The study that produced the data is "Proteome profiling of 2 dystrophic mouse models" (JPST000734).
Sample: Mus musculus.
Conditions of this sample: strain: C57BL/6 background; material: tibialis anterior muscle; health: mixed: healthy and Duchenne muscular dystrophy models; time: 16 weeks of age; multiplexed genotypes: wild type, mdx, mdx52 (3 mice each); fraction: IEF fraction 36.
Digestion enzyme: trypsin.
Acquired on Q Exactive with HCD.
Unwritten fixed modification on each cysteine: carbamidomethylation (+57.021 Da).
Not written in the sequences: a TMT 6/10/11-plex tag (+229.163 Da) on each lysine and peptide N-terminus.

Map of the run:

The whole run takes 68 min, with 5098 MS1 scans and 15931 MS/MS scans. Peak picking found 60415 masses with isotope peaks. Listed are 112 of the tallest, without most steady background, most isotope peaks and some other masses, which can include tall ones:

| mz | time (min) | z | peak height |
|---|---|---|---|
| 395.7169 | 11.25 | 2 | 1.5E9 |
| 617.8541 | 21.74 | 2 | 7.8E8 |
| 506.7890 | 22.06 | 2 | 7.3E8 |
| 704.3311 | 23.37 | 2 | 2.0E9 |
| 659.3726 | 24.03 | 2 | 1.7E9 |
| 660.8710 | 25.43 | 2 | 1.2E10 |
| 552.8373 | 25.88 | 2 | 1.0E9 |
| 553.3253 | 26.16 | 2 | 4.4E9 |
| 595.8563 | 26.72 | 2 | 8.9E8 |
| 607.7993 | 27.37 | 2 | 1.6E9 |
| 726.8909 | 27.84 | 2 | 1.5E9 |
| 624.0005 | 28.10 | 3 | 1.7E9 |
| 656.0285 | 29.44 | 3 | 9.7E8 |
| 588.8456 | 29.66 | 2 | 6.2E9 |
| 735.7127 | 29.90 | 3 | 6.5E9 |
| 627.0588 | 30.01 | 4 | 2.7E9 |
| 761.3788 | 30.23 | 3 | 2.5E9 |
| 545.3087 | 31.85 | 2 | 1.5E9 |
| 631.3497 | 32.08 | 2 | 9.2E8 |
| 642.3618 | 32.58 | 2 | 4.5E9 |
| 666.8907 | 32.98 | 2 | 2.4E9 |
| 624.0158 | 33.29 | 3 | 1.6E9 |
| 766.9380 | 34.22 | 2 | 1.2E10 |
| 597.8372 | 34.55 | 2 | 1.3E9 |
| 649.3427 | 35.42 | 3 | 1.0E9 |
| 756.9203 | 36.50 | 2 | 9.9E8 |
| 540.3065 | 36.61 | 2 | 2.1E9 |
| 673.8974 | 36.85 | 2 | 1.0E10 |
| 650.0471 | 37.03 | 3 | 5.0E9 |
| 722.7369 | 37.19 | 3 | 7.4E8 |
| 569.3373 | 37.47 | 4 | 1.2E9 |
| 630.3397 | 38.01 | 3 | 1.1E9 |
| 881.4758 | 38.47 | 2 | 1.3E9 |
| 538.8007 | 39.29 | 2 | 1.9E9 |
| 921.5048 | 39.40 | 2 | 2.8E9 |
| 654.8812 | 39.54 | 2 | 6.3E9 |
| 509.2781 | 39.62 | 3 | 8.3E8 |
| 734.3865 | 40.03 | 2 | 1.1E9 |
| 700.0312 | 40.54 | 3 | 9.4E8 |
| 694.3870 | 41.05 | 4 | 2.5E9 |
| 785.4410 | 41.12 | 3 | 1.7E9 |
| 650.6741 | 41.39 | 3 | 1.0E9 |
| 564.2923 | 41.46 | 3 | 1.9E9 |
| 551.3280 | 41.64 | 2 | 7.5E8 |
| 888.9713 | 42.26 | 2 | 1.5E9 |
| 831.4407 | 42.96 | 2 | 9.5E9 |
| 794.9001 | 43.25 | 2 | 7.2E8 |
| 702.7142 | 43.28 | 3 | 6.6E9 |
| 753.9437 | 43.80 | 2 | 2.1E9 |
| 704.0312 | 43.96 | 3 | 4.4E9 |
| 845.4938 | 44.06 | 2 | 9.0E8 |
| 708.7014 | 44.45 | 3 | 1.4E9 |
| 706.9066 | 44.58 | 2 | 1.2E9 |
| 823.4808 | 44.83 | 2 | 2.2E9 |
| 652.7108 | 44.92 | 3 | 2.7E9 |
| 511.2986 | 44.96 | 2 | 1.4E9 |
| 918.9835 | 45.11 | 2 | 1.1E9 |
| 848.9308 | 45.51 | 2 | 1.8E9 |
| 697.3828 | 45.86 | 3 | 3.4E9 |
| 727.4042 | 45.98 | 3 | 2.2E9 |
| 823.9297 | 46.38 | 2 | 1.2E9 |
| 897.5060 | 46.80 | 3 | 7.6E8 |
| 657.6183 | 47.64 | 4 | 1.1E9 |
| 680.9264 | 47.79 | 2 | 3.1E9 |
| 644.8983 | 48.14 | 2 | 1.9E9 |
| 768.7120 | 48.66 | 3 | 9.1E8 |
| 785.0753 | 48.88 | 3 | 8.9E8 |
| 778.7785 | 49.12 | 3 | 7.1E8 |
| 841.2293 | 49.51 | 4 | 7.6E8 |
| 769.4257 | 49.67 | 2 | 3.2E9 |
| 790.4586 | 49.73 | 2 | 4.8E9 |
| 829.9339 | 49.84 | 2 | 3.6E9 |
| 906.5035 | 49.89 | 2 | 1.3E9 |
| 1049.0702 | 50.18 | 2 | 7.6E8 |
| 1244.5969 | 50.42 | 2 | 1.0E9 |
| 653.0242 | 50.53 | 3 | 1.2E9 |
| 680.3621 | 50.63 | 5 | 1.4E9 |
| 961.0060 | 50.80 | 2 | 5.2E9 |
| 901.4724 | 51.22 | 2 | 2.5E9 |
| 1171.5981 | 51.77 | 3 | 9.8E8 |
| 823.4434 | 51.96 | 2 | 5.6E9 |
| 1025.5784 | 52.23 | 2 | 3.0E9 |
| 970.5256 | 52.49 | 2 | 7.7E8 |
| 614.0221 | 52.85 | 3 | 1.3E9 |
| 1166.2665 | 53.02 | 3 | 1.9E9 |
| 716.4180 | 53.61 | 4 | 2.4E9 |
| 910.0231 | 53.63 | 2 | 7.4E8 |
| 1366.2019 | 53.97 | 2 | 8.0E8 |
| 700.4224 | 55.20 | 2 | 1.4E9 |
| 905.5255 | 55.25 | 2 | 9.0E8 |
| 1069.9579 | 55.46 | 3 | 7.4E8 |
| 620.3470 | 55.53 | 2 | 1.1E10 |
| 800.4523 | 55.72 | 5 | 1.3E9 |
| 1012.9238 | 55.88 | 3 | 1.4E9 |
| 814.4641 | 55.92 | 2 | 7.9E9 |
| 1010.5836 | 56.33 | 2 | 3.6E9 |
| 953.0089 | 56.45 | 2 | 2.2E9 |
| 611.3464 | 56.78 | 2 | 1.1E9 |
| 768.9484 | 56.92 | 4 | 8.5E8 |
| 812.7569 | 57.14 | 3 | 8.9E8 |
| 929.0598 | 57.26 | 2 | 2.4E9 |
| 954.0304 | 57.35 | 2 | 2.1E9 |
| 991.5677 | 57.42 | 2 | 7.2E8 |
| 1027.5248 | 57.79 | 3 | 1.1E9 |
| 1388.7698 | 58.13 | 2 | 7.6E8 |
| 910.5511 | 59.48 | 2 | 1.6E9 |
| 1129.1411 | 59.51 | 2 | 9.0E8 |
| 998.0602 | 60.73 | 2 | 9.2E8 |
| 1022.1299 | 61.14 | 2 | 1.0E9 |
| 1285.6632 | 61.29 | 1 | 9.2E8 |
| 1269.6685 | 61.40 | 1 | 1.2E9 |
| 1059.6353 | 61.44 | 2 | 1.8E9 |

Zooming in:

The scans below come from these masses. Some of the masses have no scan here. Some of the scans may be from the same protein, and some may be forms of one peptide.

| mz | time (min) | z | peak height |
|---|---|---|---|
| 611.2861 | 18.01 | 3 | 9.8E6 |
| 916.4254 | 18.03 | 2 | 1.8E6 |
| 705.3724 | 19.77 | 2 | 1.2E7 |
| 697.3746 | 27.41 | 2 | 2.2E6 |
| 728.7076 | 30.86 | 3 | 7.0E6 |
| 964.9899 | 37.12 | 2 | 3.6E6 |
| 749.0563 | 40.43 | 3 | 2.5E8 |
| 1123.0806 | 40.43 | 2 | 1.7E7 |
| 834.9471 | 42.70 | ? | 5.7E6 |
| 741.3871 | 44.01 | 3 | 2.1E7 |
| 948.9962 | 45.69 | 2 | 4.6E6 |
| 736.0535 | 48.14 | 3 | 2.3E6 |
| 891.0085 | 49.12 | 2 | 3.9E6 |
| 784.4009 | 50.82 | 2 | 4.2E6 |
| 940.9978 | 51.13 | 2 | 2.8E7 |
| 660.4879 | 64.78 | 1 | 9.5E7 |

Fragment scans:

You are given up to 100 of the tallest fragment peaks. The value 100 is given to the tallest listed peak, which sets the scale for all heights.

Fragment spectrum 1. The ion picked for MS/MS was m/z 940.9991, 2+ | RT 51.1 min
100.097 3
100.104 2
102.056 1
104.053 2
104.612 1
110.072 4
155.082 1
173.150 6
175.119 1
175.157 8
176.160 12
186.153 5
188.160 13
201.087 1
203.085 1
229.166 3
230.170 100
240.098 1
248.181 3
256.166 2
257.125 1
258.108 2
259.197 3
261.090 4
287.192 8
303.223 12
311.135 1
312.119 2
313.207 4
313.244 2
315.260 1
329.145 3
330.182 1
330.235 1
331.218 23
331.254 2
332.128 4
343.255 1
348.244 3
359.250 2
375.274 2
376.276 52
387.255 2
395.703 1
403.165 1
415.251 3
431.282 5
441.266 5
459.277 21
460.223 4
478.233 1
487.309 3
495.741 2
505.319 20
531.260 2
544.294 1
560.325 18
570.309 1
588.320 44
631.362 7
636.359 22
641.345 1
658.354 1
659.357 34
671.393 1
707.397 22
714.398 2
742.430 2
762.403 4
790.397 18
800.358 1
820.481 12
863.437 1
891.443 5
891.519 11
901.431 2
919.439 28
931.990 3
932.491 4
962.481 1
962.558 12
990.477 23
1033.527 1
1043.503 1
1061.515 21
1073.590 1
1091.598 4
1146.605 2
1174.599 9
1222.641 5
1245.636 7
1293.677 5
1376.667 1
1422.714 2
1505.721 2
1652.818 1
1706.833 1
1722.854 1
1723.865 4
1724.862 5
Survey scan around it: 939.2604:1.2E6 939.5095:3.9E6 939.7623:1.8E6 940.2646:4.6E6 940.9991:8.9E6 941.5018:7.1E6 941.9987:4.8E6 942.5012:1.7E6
Top candidate: TQEAMEAALAMEK - almost certain, 99%
Assigned peaks:
230.170	tag ion
376.276	y1
588.320	b3
659.357	b4
919.439	b6
990.477	b7
331.218	b1
707.397	y4
636.359	y3
1061.515	b8
459.277	b2
505.319	y2
560.325	a3
790.397	b5
962.558	y7
303.223	a1
820.481	y5
891.519	y6
1174.599	b9
1245.636	b10
631.362	a4
431.282	a2
441.266	b2-H2O
891.443	a6
1222.641	y9
1293.677	y10
1091.598	y8
332.128	int(EAM)
762.403	a5
261.090	int(ME)
932.491	p-NH3²⁺
487.309	y2-H2O
931.990	p-H2O²⁺
329.145	int(QEA)
359.250	y1-NH3
104.053	immonium M
1422.714	y11
1505.721	b12
901.431	b6-H2O
256.166	int(AAL)
1146.605	a9
258.108	int(QE)
1073.590	y8-H2O
201.087	int(EA)
1033.527	a8
102.056	immonium E
403.165	int(AMEA)
1043.503	b8-H2O
1376.667	b11
641.345	b4-H2O
570.309	b3-H2O
962.481	a7
203.085	int(AM)
240.098	int(QE-H2O)
311.135	int(QEA-H2O)

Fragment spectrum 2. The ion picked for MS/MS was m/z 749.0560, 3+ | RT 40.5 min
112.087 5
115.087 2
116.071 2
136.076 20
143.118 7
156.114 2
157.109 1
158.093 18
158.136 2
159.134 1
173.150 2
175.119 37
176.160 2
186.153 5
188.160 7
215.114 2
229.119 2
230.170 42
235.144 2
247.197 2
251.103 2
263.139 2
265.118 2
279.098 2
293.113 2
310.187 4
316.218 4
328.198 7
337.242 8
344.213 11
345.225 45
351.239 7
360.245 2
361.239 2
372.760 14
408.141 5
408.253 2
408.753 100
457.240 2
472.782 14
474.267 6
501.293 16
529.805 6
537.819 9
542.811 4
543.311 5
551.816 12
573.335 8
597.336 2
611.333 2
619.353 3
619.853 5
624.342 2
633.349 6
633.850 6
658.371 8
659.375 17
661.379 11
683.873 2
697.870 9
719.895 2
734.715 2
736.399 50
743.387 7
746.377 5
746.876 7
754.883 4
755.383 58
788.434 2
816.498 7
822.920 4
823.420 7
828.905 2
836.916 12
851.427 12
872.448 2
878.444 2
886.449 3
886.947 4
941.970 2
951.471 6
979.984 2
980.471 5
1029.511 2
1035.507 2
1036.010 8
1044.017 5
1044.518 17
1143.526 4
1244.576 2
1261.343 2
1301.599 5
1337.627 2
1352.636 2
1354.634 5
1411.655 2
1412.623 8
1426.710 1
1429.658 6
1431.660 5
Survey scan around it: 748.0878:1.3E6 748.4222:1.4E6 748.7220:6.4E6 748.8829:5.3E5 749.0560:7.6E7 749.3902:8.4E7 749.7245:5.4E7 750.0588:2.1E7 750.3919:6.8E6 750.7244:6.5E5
Top candidate: NKDQGTYEDYVEGLR - almost certain, 99%
Assigned peaks:
408.753	b3²⁺
755.383	b9²⁺
736.399	y6
345.225	y3
230.170	tag ion
175.119	y1
136.076	immonium Y
158.093	y1-NH3
501.293	b5²⁺
472.782	b4²⁺
551.816	b6²⁺
851.427	y7
836.916	b10²⁺
344.213	b1
697.870	b8²⁺
573.335	y5
658.371	int(KDQG)
1412.623	y12-NH3
328.198	y3-NH3
816.498	b3
746.876	b9-NH3²⁺
351.239	b2²⁺
1429.658	y12
633.850	b7²⁺+i
474.267	y4
633.349	b7²⁺
951.471	y14²⁺
112.087	immonium R-NH3
408.141	int(YED)
1301.599	y11
543.311	b6-H2O²⁺+i
980.471	y8
746.377	b9-H2O²⁺
1143.526	y9
316.218	a1
542.811	b6-H2O²⁺
886.947	b11²⁺+i
886.449	b11²⁺
293.113	int(YE)
1244.576	y10
235.144	int(YV-CO)
457.240	y4-NH3
229.119	int(VE)
624.342	b7-H2O²⁺
263.139	int(YV)
251.103	int(DY-CO)
1411.655	y12-H2O
279.098	int(DY)
265.118	int(TY)
941.970	b12-H2O²⁺
157.109	y1-H2O

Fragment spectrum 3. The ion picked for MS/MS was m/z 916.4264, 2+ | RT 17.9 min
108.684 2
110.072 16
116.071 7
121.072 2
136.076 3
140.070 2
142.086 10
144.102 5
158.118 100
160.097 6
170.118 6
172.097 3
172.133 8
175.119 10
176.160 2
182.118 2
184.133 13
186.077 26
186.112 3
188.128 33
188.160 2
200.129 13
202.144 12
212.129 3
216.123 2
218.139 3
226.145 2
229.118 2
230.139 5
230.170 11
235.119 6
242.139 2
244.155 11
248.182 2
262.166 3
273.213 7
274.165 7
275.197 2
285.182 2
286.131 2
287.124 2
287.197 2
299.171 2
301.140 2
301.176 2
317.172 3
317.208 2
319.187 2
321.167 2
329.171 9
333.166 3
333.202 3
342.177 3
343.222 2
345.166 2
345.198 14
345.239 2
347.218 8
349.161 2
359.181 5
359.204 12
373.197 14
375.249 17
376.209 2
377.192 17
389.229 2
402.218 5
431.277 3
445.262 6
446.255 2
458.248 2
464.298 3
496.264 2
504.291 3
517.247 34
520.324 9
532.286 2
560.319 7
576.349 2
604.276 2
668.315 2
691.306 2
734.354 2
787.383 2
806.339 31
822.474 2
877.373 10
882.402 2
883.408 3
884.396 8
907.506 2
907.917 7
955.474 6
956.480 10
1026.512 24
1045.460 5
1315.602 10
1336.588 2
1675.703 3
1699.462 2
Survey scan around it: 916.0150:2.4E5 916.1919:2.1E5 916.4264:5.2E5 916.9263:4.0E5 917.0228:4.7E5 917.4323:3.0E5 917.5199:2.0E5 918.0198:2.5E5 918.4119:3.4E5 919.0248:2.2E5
Top candidate: N[Deamidated]GDSSDAPAYGAHPSR - almost certain, 99%
Assigned peaks:
517.247	b3
806.339	b6
1026.512	y10
110.072	immonium H
345.198	b1
359.204	y3
230.170	tag ion
175.119	y1
877.373	b7
1315.602	y13
907.917	p-NH3²⁺
955.474	y9
402.218	b2
1045.460	b9
342.177	y3-NH3
136.076	immonium Y
496.264	y4
1336.588	b12
604.276	b4
787.383	y7
691.306	b5

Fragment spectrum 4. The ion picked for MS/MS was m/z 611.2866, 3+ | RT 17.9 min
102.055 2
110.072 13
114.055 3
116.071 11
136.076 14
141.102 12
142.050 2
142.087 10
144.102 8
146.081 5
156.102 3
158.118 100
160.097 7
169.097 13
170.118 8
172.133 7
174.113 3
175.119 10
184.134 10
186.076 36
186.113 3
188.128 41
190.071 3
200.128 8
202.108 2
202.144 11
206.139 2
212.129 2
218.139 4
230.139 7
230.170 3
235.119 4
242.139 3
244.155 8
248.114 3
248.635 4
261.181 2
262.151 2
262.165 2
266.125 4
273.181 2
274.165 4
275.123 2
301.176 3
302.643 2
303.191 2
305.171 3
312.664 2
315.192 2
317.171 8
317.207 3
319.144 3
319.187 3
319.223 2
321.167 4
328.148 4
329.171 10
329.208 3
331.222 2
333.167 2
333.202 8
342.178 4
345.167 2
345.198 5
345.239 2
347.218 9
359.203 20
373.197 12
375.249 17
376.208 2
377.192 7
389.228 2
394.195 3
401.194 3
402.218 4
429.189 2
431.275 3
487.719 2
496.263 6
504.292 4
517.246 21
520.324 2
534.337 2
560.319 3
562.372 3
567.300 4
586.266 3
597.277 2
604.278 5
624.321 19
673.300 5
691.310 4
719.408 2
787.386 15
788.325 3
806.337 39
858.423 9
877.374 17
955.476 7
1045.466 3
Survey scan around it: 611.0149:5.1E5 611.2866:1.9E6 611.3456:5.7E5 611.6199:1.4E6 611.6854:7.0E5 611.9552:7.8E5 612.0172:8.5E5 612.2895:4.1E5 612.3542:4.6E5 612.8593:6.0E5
The same neutral mass as scan 3, at another charge and at about the same time. The peaks in common include that scan's b6, b7, b9, y1, y3, y4, y7 and y9.
Top candidate: N[Deamidated]GDSSDAPAYGAHPSR - almost certain, 99%
Assigned peaks:
806.337	b6
517.246	b3
359.203	y3
624.321	y6
877.374	b7
787.386	y7
136.076	immonium Y
110.072	immonium H
175.119	y1
858.423	y8
955.476	y9
496.263	y4
345.198	b1
673.300	b5-H2O
604.278	b4
567.300	y5
342.178	y3-NH3
691.310	b5
248.635	y4²⁺
266.125	int(GAH)
402.218	b2
230.170	tag ion
1045.466	b9
394.195	y7²⁺
317.207	a1
586.266	b4-H2O
788.325	b6-H2O
429.189	int(YGAH)
597.277	int(PAYGAH)
262.151	y2
312.664	y6²⁺

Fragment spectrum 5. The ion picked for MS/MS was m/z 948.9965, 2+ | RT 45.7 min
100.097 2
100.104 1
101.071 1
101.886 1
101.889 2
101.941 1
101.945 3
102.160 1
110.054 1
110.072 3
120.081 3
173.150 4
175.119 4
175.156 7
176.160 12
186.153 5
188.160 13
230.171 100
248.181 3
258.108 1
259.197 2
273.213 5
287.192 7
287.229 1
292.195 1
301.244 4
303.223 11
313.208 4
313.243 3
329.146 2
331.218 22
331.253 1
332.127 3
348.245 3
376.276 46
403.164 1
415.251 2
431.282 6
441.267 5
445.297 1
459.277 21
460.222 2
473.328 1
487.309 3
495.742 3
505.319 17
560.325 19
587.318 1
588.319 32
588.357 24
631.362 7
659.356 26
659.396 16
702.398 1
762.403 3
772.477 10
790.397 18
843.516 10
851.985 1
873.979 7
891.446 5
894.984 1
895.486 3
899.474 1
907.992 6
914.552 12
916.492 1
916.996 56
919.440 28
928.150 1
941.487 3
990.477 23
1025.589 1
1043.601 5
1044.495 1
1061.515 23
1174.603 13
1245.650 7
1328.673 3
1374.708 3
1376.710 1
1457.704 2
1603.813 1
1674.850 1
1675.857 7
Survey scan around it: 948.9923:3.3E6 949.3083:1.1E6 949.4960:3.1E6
Relative to scan 1, this peptide measures about 15.99 Da heavier. The peaks in common include scan 1's b4, b5, b6, b7, b8, b9, y1 and y2.
Top candidate: TQEAMEAALAM[Oxidation]EK - almost certain, 99%
Assigned peaks:
230.171	tag ion
916.996	p-CH4SO²⁺
376.276	y1
588.319	b3
919.440	b6
659.356	b4
588.357	y3-CH4SO
1061.515	b8
990.477	b7
331.218	b1
459.277	b2
560.325	a3
790.397	b5
505.319	y2
659.396	y4-CH4SO
1174.603	b9
914.552	y7-CH4SO
303.223	a1
843.516	y6-CH4SO
772.477	y5-CH4SO
631.362	a4
431.282	a2
1043.601	y8-CH4SO
441.267	b2-H2O
891.446	a6
487.309	y2-H2O
1328.673	b11-CH4SO
332.127	int(EAM)
762.403	a5
1374.708	y11-CH4SO
329.146	int(QEA)
403.164	int(AMEA)
1044.495	b8-NH3
258.108	int(QE)
101.071	immonium Q

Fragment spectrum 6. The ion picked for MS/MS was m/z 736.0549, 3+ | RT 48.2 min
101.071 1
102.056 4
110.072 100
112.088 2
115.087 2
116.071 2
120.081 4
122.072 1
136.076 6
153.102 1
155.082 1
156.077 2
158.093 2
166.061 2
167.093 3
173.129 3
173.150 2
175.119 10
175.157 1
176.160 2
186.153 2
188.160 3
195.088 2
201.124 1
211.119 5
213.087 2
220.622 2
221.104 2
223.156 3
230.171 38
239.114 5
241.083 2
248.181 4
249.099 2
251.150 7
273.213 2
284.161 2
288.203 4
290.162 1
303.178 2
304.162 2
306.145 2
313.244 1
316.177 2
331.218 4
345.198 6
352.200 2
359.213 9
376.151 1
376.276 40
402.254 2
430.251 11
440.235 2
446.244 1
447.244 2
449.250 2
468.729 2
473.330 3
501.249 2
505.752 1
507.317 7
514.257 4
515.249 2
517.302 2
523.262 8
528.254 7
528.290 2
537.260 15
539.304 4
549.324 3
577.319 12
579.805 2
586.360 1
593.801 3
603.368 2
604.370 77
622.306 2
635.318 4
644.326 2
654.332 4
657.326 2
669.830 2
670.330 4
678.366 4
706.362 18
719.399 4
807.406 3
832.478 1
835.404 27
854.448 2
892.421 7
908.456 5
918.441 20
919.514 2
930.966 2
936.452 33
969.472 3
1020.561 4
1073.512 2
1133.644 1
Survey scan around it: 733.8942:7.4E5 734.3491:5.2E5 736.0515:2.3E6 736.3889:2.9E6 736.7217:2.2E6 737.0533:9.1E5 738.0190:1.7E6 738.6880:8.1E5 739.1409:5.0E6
Top candidate: EAFEETHLTSLDPMK - almost certain, 99%
Assigned peaks:
110.072	immonium H
604.370	y3
376.276	y1
230.171	tag ion
936.452	b6
835.404	b5
918.441	b6-H2O
706.362	b4
537.260	b7²⁺
577.319	b3
430.251	b2
359.213	b1
528.254	b7-H2O²⁺
507.317	y2
251.150	int(HL)
908.456	a6
239.114	int(TH)
211.119	int(TH-CO)
1020.561	y7
635.318	b9-H2O²⁺
331.218	a1
120.081	immonium F
719.399	y4
102.056	immonium E
678.366	a4
173.129	int(SL-CO)
593.801	b8²⁺
807.406	a5
223.156	int(HL-CO)
549.324	a3
213.087	int(DP)
352.200	int(THL)
221.104	int(TH-H2O)
1073.512	b7
644.326	b9²⁺
402.254	a2
919.514	y6
832.478	y5
586.360	y3-H2O
201.124	int(SL)
1133.644	y8

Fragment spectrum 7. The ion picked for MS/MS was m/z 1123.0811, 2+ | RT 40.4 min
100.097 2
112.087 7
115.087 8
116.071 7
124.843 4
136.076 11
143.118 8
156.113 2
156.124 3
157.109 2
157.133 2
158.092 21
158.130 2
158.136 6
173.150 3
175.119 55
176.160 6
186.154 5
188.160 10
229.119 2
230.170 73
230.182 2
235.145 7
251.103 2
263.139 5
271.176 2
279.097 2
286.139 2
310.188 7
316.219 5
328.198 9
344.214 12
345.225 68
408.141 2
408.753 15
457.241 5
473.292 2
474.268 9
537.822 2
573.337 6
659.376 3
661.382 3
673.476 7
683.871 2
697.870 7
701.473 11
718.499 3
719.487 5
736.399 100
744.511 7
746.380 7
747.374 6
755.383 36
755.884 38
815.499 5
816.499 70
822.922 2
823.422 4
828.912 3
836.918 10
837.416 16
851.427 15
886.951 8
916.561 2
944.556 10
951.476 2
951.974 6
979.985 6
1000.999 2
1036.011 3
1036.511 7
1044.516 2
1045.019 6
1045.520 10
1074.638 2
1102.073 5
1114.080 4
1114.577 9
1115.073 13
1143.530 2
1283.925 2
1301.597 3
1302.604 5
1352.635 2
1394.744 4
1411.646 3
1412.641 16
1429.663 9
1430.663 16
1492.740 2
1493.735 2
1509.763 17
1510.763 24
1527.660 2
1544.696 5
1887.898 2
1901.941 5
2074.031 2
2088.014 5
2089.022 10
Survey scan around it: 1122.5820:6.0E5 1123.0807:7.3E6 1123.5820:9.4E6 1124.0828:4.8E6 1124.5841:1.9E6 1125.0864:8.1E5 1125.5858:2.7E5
Same neutral mass as scan 2, in a different charge state and at about the same time. The peaks in common include that scan's y4, y5, y6, y7, y9, y11, y12 and y14²⁺.
Top candidate: NKDQGTYEDYVEGLR - almost certain, 99%
Assigned peaks:
736.399	y6
230.170	tag ion
816.499	b3
345.225	y3
175.119	y1
755.884	b9²⁺+i
755.383	b9²⁺
1510.763	b9+i
158.092	y1-NH3
1509.763	b9
837.416	b10²⁺+i
1412.641	y12-NH3
851.427	y7
1115.073	p-H2O²⁺+2i
344.214	b1
701.473	b2
136.076	immonium Y
836.918	b10²⁺
944.556	b4
474.268	y4
1429.663	y12
1114.577	p-H2O²⁺+i
328.198	y3-NH3
112.087	immonium R-NH3
746.380	b9-H2O²⁺
235.145	int(YV-CO)
673.476	a2
697.870	b8²⁺
573.337	y5
457.241	y4-NH3
263.139	int(YV)
1901.941	y14
1544.696	y13
316.219	a1
1394.744	b8
1114.080	p-H2O²⁺
1301.597	y11
1411.646	y12-H2O
951.476	y14²⁺
271.176	y2-NH3
251.103	int(DY-CO)
473.292	int(KD)
916.561	a4
408.141	int(YED)
1493.735	b9-NH3+i
229.119	int(VE)
1527.660	y13-NH3
1143.530	y9
157.109	y1-H2O
1492.740	b9-NH3
279.097	int(DY)
286.139	int(VEG)

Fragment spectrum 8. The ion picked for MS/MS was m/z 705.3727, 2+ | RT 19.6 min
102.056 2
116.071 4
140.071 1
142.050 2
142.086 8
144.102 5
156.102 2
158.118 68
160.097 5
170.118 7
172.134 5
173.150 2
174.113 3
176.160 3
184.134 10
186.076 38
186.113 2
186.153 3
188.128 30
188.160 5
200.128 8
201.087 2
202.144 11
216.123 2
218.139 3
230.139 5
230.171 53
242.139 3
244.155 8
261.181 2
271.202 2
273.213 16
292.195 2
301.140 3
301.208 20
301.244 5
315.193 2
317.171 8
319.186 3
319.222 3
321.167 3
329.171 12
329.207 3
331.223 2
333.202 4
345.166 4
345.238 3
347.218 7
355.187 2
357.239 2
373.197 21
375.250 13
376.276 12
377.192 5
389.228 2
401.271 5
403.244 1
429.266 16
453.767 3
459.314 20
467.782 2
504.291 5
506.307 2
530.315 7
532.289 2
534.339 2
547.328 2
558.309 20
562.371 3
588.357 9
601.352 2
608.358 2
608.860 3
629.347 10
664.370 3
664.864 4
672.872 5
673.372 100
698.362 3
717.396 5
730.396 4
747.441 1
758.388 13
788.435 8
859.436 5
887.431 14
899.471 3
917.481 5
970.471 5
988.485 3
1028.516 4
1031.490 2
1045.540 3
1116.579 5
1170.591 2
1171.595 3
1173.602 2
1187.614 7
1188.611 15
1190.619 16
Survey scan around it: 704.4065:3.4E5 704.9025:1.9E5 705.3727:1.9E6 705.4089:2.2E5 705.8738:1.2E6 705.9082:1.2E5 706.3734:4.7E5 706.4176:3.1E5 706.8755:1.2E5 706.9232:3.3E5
Top candidate: AQEAEEM[Oxidation]K - almost certain, 99%
Assigned peaks:
673.372	p-CH4SO²⁺
230.171	tag ion
459.314	y2-CH4SO
301.208	b1
558.309	b3
429.266	b2
273.213	a1
887.431	b6
758.388	b5
376.276	y1
629.347	b4
588.357	y3-CH4SO
788.435	y5-CH4SO
530.315	a3
717.396	y4-CH4SO
917.481	y6-CH4SO
970.471	b7-CH4SO
859.436	a6
401.271	a2
730.396	a5
1045.540	y7-CH4SO
601.352	a4
102.056	immonium E

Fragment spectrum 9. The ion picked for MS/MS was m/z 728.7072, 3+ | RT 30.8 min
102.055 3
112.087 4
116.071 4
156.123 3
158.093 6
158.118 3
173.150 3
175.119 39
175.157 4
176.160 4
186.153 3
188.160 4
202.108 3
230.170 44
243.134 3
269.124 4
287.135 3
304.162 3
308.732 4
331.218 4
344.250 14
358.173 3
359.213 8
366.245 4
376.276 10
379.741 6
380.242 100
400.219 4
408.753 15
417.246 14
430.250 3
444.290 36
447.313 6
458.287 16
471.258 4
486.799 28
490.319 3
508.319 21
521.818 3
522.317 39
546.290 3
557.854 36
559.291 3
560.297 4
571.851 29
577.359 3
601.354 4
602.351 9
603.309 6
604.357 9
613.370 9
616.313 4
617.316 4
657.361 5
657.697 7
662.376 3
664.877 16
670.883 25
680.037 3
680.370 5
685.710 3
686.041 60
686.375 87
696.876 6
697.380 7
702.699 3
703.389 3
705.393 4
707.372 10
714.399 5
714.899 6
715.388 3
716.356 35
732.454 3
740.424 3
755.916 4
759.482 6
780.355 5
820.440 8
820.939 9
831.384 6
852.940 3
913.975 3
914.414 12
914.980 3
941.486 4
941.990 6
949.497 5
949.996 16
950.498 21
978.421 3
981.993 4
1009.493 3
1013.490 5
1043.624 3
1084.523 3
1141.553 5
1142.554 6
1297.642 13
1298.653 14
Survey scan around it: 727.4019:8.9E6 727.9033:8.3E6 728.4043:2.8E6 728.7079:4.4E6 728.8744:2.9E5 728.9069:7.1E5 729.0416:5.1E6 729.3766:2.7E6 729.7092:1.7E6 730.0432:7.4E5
Top candidate: GKDGVGAVM[Oxidation]DSM[Oxidation]ELER - almost certain, 99%
Assigned peaks:
380.242	b3²⁺
230.170	tag ion
175.119	y1
522.317	b7²⁺
716.356	y6-CH4SO
571.851	b8²⁺
486.799	b6²⁺
458.287	b5²⁺
408.753	b4²⁺
417.246	y3
707.372	p-CH4SO³⁺
158.093	y1-NH3
759.482	b3
831.384	y7-CH4SO
780.355	y6
112.087	immonium R-NH3
400.219	y3-NH3
1043.624	b7
287.135	y2-NH3
546.290	y4
102.055	immonium E
304.162	y2
978.421	y8-CH4SO

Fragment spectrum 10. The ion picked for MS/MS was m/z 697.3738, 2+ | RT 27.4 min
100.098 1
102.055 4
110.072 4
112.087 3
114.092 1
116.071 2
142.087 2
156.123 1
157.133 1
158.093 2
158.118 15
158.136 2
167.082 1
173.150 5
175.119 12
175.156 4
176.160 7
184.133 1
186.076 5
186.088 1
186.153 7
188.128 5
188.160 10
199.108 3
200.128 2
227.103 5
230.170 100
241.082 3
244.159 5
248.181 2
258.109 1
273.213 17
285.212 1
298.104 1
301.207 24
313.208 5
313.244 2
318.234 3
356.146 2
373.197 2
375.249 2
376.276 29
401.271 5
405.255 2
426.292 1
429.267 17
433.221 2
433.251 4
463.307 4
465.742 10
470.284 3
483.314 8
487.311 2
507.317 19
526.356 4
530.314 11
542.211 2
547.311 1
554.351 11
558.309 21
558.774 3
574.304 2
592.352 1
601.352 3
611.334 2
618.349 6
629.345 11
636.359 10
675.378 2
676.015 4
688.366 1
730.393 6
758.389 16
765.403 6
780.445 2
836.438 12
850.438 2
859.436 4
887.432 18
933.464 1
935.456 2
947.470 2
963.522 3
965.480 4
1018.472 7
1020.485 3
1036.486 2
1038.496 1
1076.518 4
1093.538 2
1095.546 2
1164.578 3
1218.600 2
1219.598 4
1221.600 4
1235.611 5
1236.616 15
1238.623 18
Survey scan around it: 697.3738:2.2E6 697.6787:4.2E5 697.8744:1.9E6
Relative to scan 8, the neutral mass is about 16.00 Da lighter. Shared peaks include scan 8's b1, b2, b3, b4, b5, b6 and y1.
Top candidate: AQEAEEMK - almost certain, 99%
Assigned peaks:
230.170	tag ion
376.276	y1
301.207	b1
558.309	b3
507.317	y2
887.432	b6
429.267	b2
273.213	a1
758.389	b5
836.438	y5
629.345	b4
530.314	a3
636.359	y3
1018.472	b7
730.393	a5
618.349	y3-H2O
765.403	y4
401.271	a2
965.480	y6
859.436	a6
1076.518	y7-NH3
102.055	immonium E
601.352	a4
1093.538	y7
947.470	y6-H2O
611.334	b4-H2O
688.366	p-H2O²⁺

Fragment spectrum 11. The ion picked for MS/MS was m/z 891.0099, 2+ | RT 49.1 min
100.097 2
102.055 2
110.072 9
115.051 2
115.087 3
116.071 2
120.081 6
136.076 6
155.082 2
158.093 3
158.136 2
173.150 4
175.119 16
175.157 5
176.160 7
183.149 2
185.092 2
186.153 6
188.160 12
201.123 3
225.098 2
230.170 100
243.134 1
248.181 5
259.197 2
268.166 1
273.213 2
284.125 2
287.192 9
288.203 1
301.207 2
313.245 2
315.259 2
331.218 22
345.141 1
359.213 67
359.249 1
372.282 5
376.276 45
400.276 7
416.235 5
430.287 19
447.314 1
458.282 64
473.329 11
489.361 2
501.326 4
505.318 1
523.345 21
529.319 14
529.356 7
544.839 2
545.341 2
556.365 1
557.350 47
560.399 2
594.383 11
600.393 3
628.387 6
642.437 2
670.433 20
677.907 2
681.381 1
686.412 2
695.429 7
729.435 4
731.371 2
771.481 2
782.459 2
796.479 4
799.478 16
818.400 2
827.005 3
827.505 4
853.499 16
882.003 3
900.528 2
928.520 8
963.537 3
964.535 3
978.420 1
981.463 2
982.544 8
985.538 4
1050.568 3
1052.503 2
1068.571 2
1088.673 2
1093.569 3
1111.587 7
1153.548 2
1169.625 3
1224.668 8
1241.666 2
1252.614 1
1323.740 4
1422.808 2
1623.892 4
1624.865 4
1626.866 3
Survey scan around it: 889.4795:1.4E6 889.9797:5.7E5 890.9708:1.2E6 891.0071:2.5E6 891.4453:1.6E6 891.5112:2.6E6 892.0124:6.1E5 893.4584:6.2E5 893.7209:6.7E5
Top candidate: EVVLEEGTTAFK - almost certain, 99%
Assigned peaks:
230.170	tag ion
359.213	b1
458.282	b2
557.350	b3
376.276	y1
331.218	a1
523.345	y2
670.433	b4
430.287	a2
799.478	b5
853.499	y6
594.383	y3
982.544	y7
928.520	b6
1224.668	y9
695.429	y4
1111.587	y8
529.356	a3
120.081	immonium F
1323.740	y10
985.538	b7
796.479	y5
1093.569	y8-H2O
964.535	y7-H2O
1169.625	b9-H2O
882.003	p-H2O²⁺
1422.808	y11
642.437	a4
900.528	a6
102.055	immonium E
1068.571	b8-H2O
771.481	a5
359.249	y1-NH3
243.134	int(LE)

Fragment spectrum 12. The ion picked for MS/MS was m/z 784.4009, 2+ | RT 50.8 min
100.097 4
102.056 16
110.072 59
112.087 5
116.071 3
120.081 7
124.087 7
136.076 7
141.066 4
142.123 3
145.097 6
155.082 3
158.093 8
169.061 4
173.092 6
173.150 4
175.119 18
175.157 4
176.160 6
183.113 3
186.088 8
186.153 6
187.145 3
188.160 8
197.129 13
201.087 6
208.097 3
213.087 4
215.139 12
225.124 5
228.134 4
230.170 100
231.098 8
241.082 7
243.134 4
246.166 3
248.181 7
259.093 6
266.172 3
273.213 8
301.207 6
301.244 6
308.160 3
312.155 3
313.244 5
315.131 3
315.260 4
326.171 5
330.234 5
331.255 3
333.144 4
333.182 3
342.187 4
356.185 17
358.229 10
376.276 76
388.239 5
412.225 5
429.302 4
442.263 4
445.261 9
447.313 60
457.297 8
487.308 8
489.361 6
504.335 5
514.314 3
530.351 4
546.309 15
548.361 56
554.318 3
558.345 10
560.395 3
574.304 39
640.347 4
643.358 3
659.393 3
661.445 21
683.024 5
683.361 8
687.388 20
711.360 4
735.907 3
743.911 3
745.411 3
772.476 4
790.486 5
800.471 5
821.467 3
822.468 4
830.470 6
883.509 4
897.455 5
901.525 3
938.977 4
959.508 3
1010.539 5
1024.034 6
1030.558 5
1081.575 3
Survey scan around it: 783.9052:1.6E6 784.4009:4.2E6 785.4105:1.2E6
Top candidate: no peptide assigned

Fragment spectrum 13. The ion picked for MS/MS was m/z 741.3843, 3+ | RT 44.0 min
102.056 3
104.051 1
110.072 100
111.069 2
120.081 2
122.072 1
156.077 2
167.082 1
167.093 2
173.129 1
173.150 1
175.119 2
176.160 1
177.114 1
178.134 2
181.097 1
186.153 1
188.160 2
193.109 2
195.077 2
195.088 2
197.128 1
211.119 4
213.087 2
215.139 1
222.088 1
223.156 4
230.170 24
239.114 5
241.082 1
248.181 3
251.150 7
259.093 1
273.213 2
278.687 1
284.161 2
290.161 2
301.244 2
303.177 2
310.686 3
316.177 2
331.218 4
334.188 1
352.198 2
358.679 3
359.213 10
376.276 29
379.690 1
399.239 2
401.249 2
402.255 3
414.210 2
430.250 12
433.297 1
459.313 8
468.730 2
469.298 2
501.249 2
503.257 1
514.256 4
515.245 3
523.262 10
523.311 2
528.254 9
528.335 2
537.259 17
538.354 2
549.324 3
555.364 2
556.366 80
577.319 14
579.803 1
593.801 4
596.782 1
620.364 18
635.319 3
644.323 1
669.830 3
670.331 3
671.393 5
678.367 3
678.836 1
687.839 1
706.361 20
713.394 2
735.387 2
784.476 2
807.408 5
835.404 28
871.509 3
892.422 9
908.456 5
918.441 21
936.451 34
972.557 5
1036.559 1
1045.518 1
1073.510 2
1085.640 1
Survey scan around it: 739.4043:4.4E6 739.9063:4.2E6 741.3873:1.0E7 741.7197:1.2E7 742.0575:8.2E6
Against scan 6, this peptide measures about 15.99 Da heavier. The peaks in common include scan 6's b4, b5, b6, b7, b7²⁺, b8²⁺, b9²⁺ and y1. Shifted by that mass: that scan's y2 to 523.311, y3 to 620.364, y4 to 735.387, y7 to 1036.559.
Top candidate: EAFEETHLTSLDPM[Oxidation]K - almost certain, 99%
Assigned peaks:
110.072	immonium H
556.366	y3-CH4SO
936.451	b6
376.276	y1
835.404	b5
230.170	tag ion
918.441	b6-H2O
706.361	b4
620.364	y3
537.259	b7²⁺
577.319	b3
430.250	b2
359.213	b1
528.254	b7-H2O²⁺
459.313	y2-CH4SO
251.150	int(HL)
908.456	a6
671.393	y4-CH4SO
807.408	a5
972.557	y7-CH4SO
239.114	int(TH)
211.119	int(TH-CO)
223.156	int(HL-CO)
593.801	b8²⁺
331.218	a1
678.367	a4
635.319	b9-H2O²⁺
310.686	y3²⁺
871.509	y6-CH4SO
402.255	a2
549.324	a3
102.056	immonium E
352.198	int(THL)
120.081	immonium F
784.476	y5-CH4SO
1073.510	b7
213.087	int(DP)
735.387	y4
523.311	y2
644.323	b9²⁺
278.687	y3-CH4SO²⁺
334.188	int(THL-H2O)
1045.518	a7
104.051	immonium M
1085.640	y8-CH4SO
678.836	b10-H2O²⁺
215.139	int(LT)
241.082	int(EE-H2O)
259.093	int(EE)
1036.559	y7
197.128	int(LT-H2O)
687.839	b10²⁺

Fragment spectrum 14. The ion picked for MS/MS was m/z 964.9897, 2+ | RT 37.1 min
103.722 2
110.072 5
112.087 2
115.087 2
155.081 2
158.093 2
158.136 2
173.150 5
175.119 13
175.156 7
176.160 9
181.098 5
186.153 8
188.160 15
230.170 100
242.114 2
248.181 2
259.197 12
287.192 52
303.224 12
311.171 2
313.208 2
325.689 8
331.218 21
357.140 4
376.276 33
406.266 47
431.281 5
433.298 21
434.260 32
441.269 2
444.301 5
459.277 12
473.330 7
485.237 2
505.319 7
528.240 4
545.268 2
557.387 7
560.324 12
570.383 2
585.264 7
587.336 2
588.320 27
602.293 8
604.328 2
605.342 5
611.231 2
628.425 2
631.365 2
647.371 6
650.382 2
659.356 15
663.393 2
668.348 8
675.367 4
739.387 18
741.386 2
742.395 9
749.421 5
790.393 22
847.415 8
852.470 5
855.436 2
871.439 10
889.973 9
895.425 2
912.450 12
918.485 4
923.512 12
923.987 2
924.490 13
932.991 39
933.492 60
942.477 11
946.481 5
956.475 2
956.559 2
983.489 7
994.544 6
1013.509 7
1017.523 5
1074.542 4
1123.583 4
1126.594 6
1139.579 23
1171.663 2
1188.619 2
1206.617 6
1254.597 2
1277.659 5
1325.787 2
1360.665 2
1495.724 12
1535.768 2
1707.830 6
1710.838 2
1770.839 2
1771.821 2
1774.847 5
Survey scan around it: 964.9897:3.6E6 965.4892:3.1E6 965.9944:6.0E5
Compared with scan 5, the neutral mass is about 31.99 Da heavier. The peaks in common include that scan's b1, b2, b3, b4, y1 and y2.
Top candidate: TQEAM[Oxidation]EAALAM[Dioxidation]EK - highly likely, 90%
Assigned peaks:
230.170	tag ion
933.492	p-CH4SO²⁺+i
932.991	p-CH4SO²⁺
376.276	y1
588.320	b3
331.218	b1
739.387	y4
659.356	b4
560.324	a3
923.512	y6
459.277	b2
303.224	a1
942.477	b7-CH4SO
871.439	b6-CH4SO
742.395	b5-CH4SO
668.348	y3
505.319	y2
1013.509	b8-CH4SO
1126.594	b9-CH4SO
1206.617	y9-CH4SO
994.544	y7
431.281	a2
1277.659	y10-CH4SO
852.470	y5
1123.583	y8
631.365	a4
956.475	p-NH3²⁺
1360.665	b11-CH4SO
441.269	b2-H2O

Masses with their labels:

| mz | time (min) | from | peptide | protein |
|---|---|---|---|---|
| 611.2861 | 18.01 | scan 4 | N[Deamidated]GDSSDAPAYGAHPSR | Tor1aip1 |
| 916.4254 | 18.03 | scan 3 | N[Deamidated]GDSSDAPAYGAHPSR | Tor1aip1 |
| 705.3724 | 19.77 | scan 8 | AQEAEEM[Oxidation]K | Tor1aip1 |
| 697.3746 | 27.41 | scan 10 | AQEAEEMK | Tor1aip1 |
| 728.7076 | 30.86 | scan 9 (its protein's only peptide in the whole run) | GKDGVGAVM[Oxidation]DSM[Oxidation]ELER | Gfm1 (rests on one peptide) |
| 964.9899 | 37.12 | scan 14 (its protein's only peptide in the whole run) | TQEAM[Oxidation]EAALAM[Dioxidation]EK | Ftl1 (rests on one peptide) |
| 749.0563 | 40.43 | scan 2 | NKDQGTYEDYVEGLR | Myl6 |
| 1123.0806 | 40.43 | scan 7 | NKDQGTYEDYVEGLR | Myl6 |
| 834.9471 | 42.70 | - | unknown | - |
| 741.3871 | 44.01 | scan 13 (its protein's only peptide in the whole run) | EAFEETHLTSLDPM[Oxidation]K | Pnpo (rests on one peptide) |
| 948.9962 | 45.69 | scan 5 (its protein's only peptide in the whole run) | TQEAMEAALAM[Oxidation]EK | Ftl1 (rests on one peptide) |
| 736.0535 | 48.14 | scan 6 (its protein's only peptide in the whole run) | EAFEETHLTSLDPMK | Pnpo (rests on one peptide) |
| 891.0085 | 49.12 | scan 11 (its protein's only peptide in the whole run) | EVVLEEGTTAFK | Cd36 (rests on one peptide) |
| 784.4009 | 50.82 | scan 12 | unknown | - |
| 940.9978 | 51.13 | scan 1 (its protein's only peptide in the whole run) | TQEAMEAALAMEK | Ftl1 (rests on one peptide) |
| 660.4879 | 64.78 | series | likely an ethoxylated polymer, one of a series 44.026 Da apart in neutral mass | - |

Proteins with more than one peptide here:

- Scans 3, 4, 8 and 10: 2 peptides of Torsin-1A-interacting protein 1 (Tor1aip1, Q921T2). These scans cover residues 36-51 and 116-123 of its 595 residues.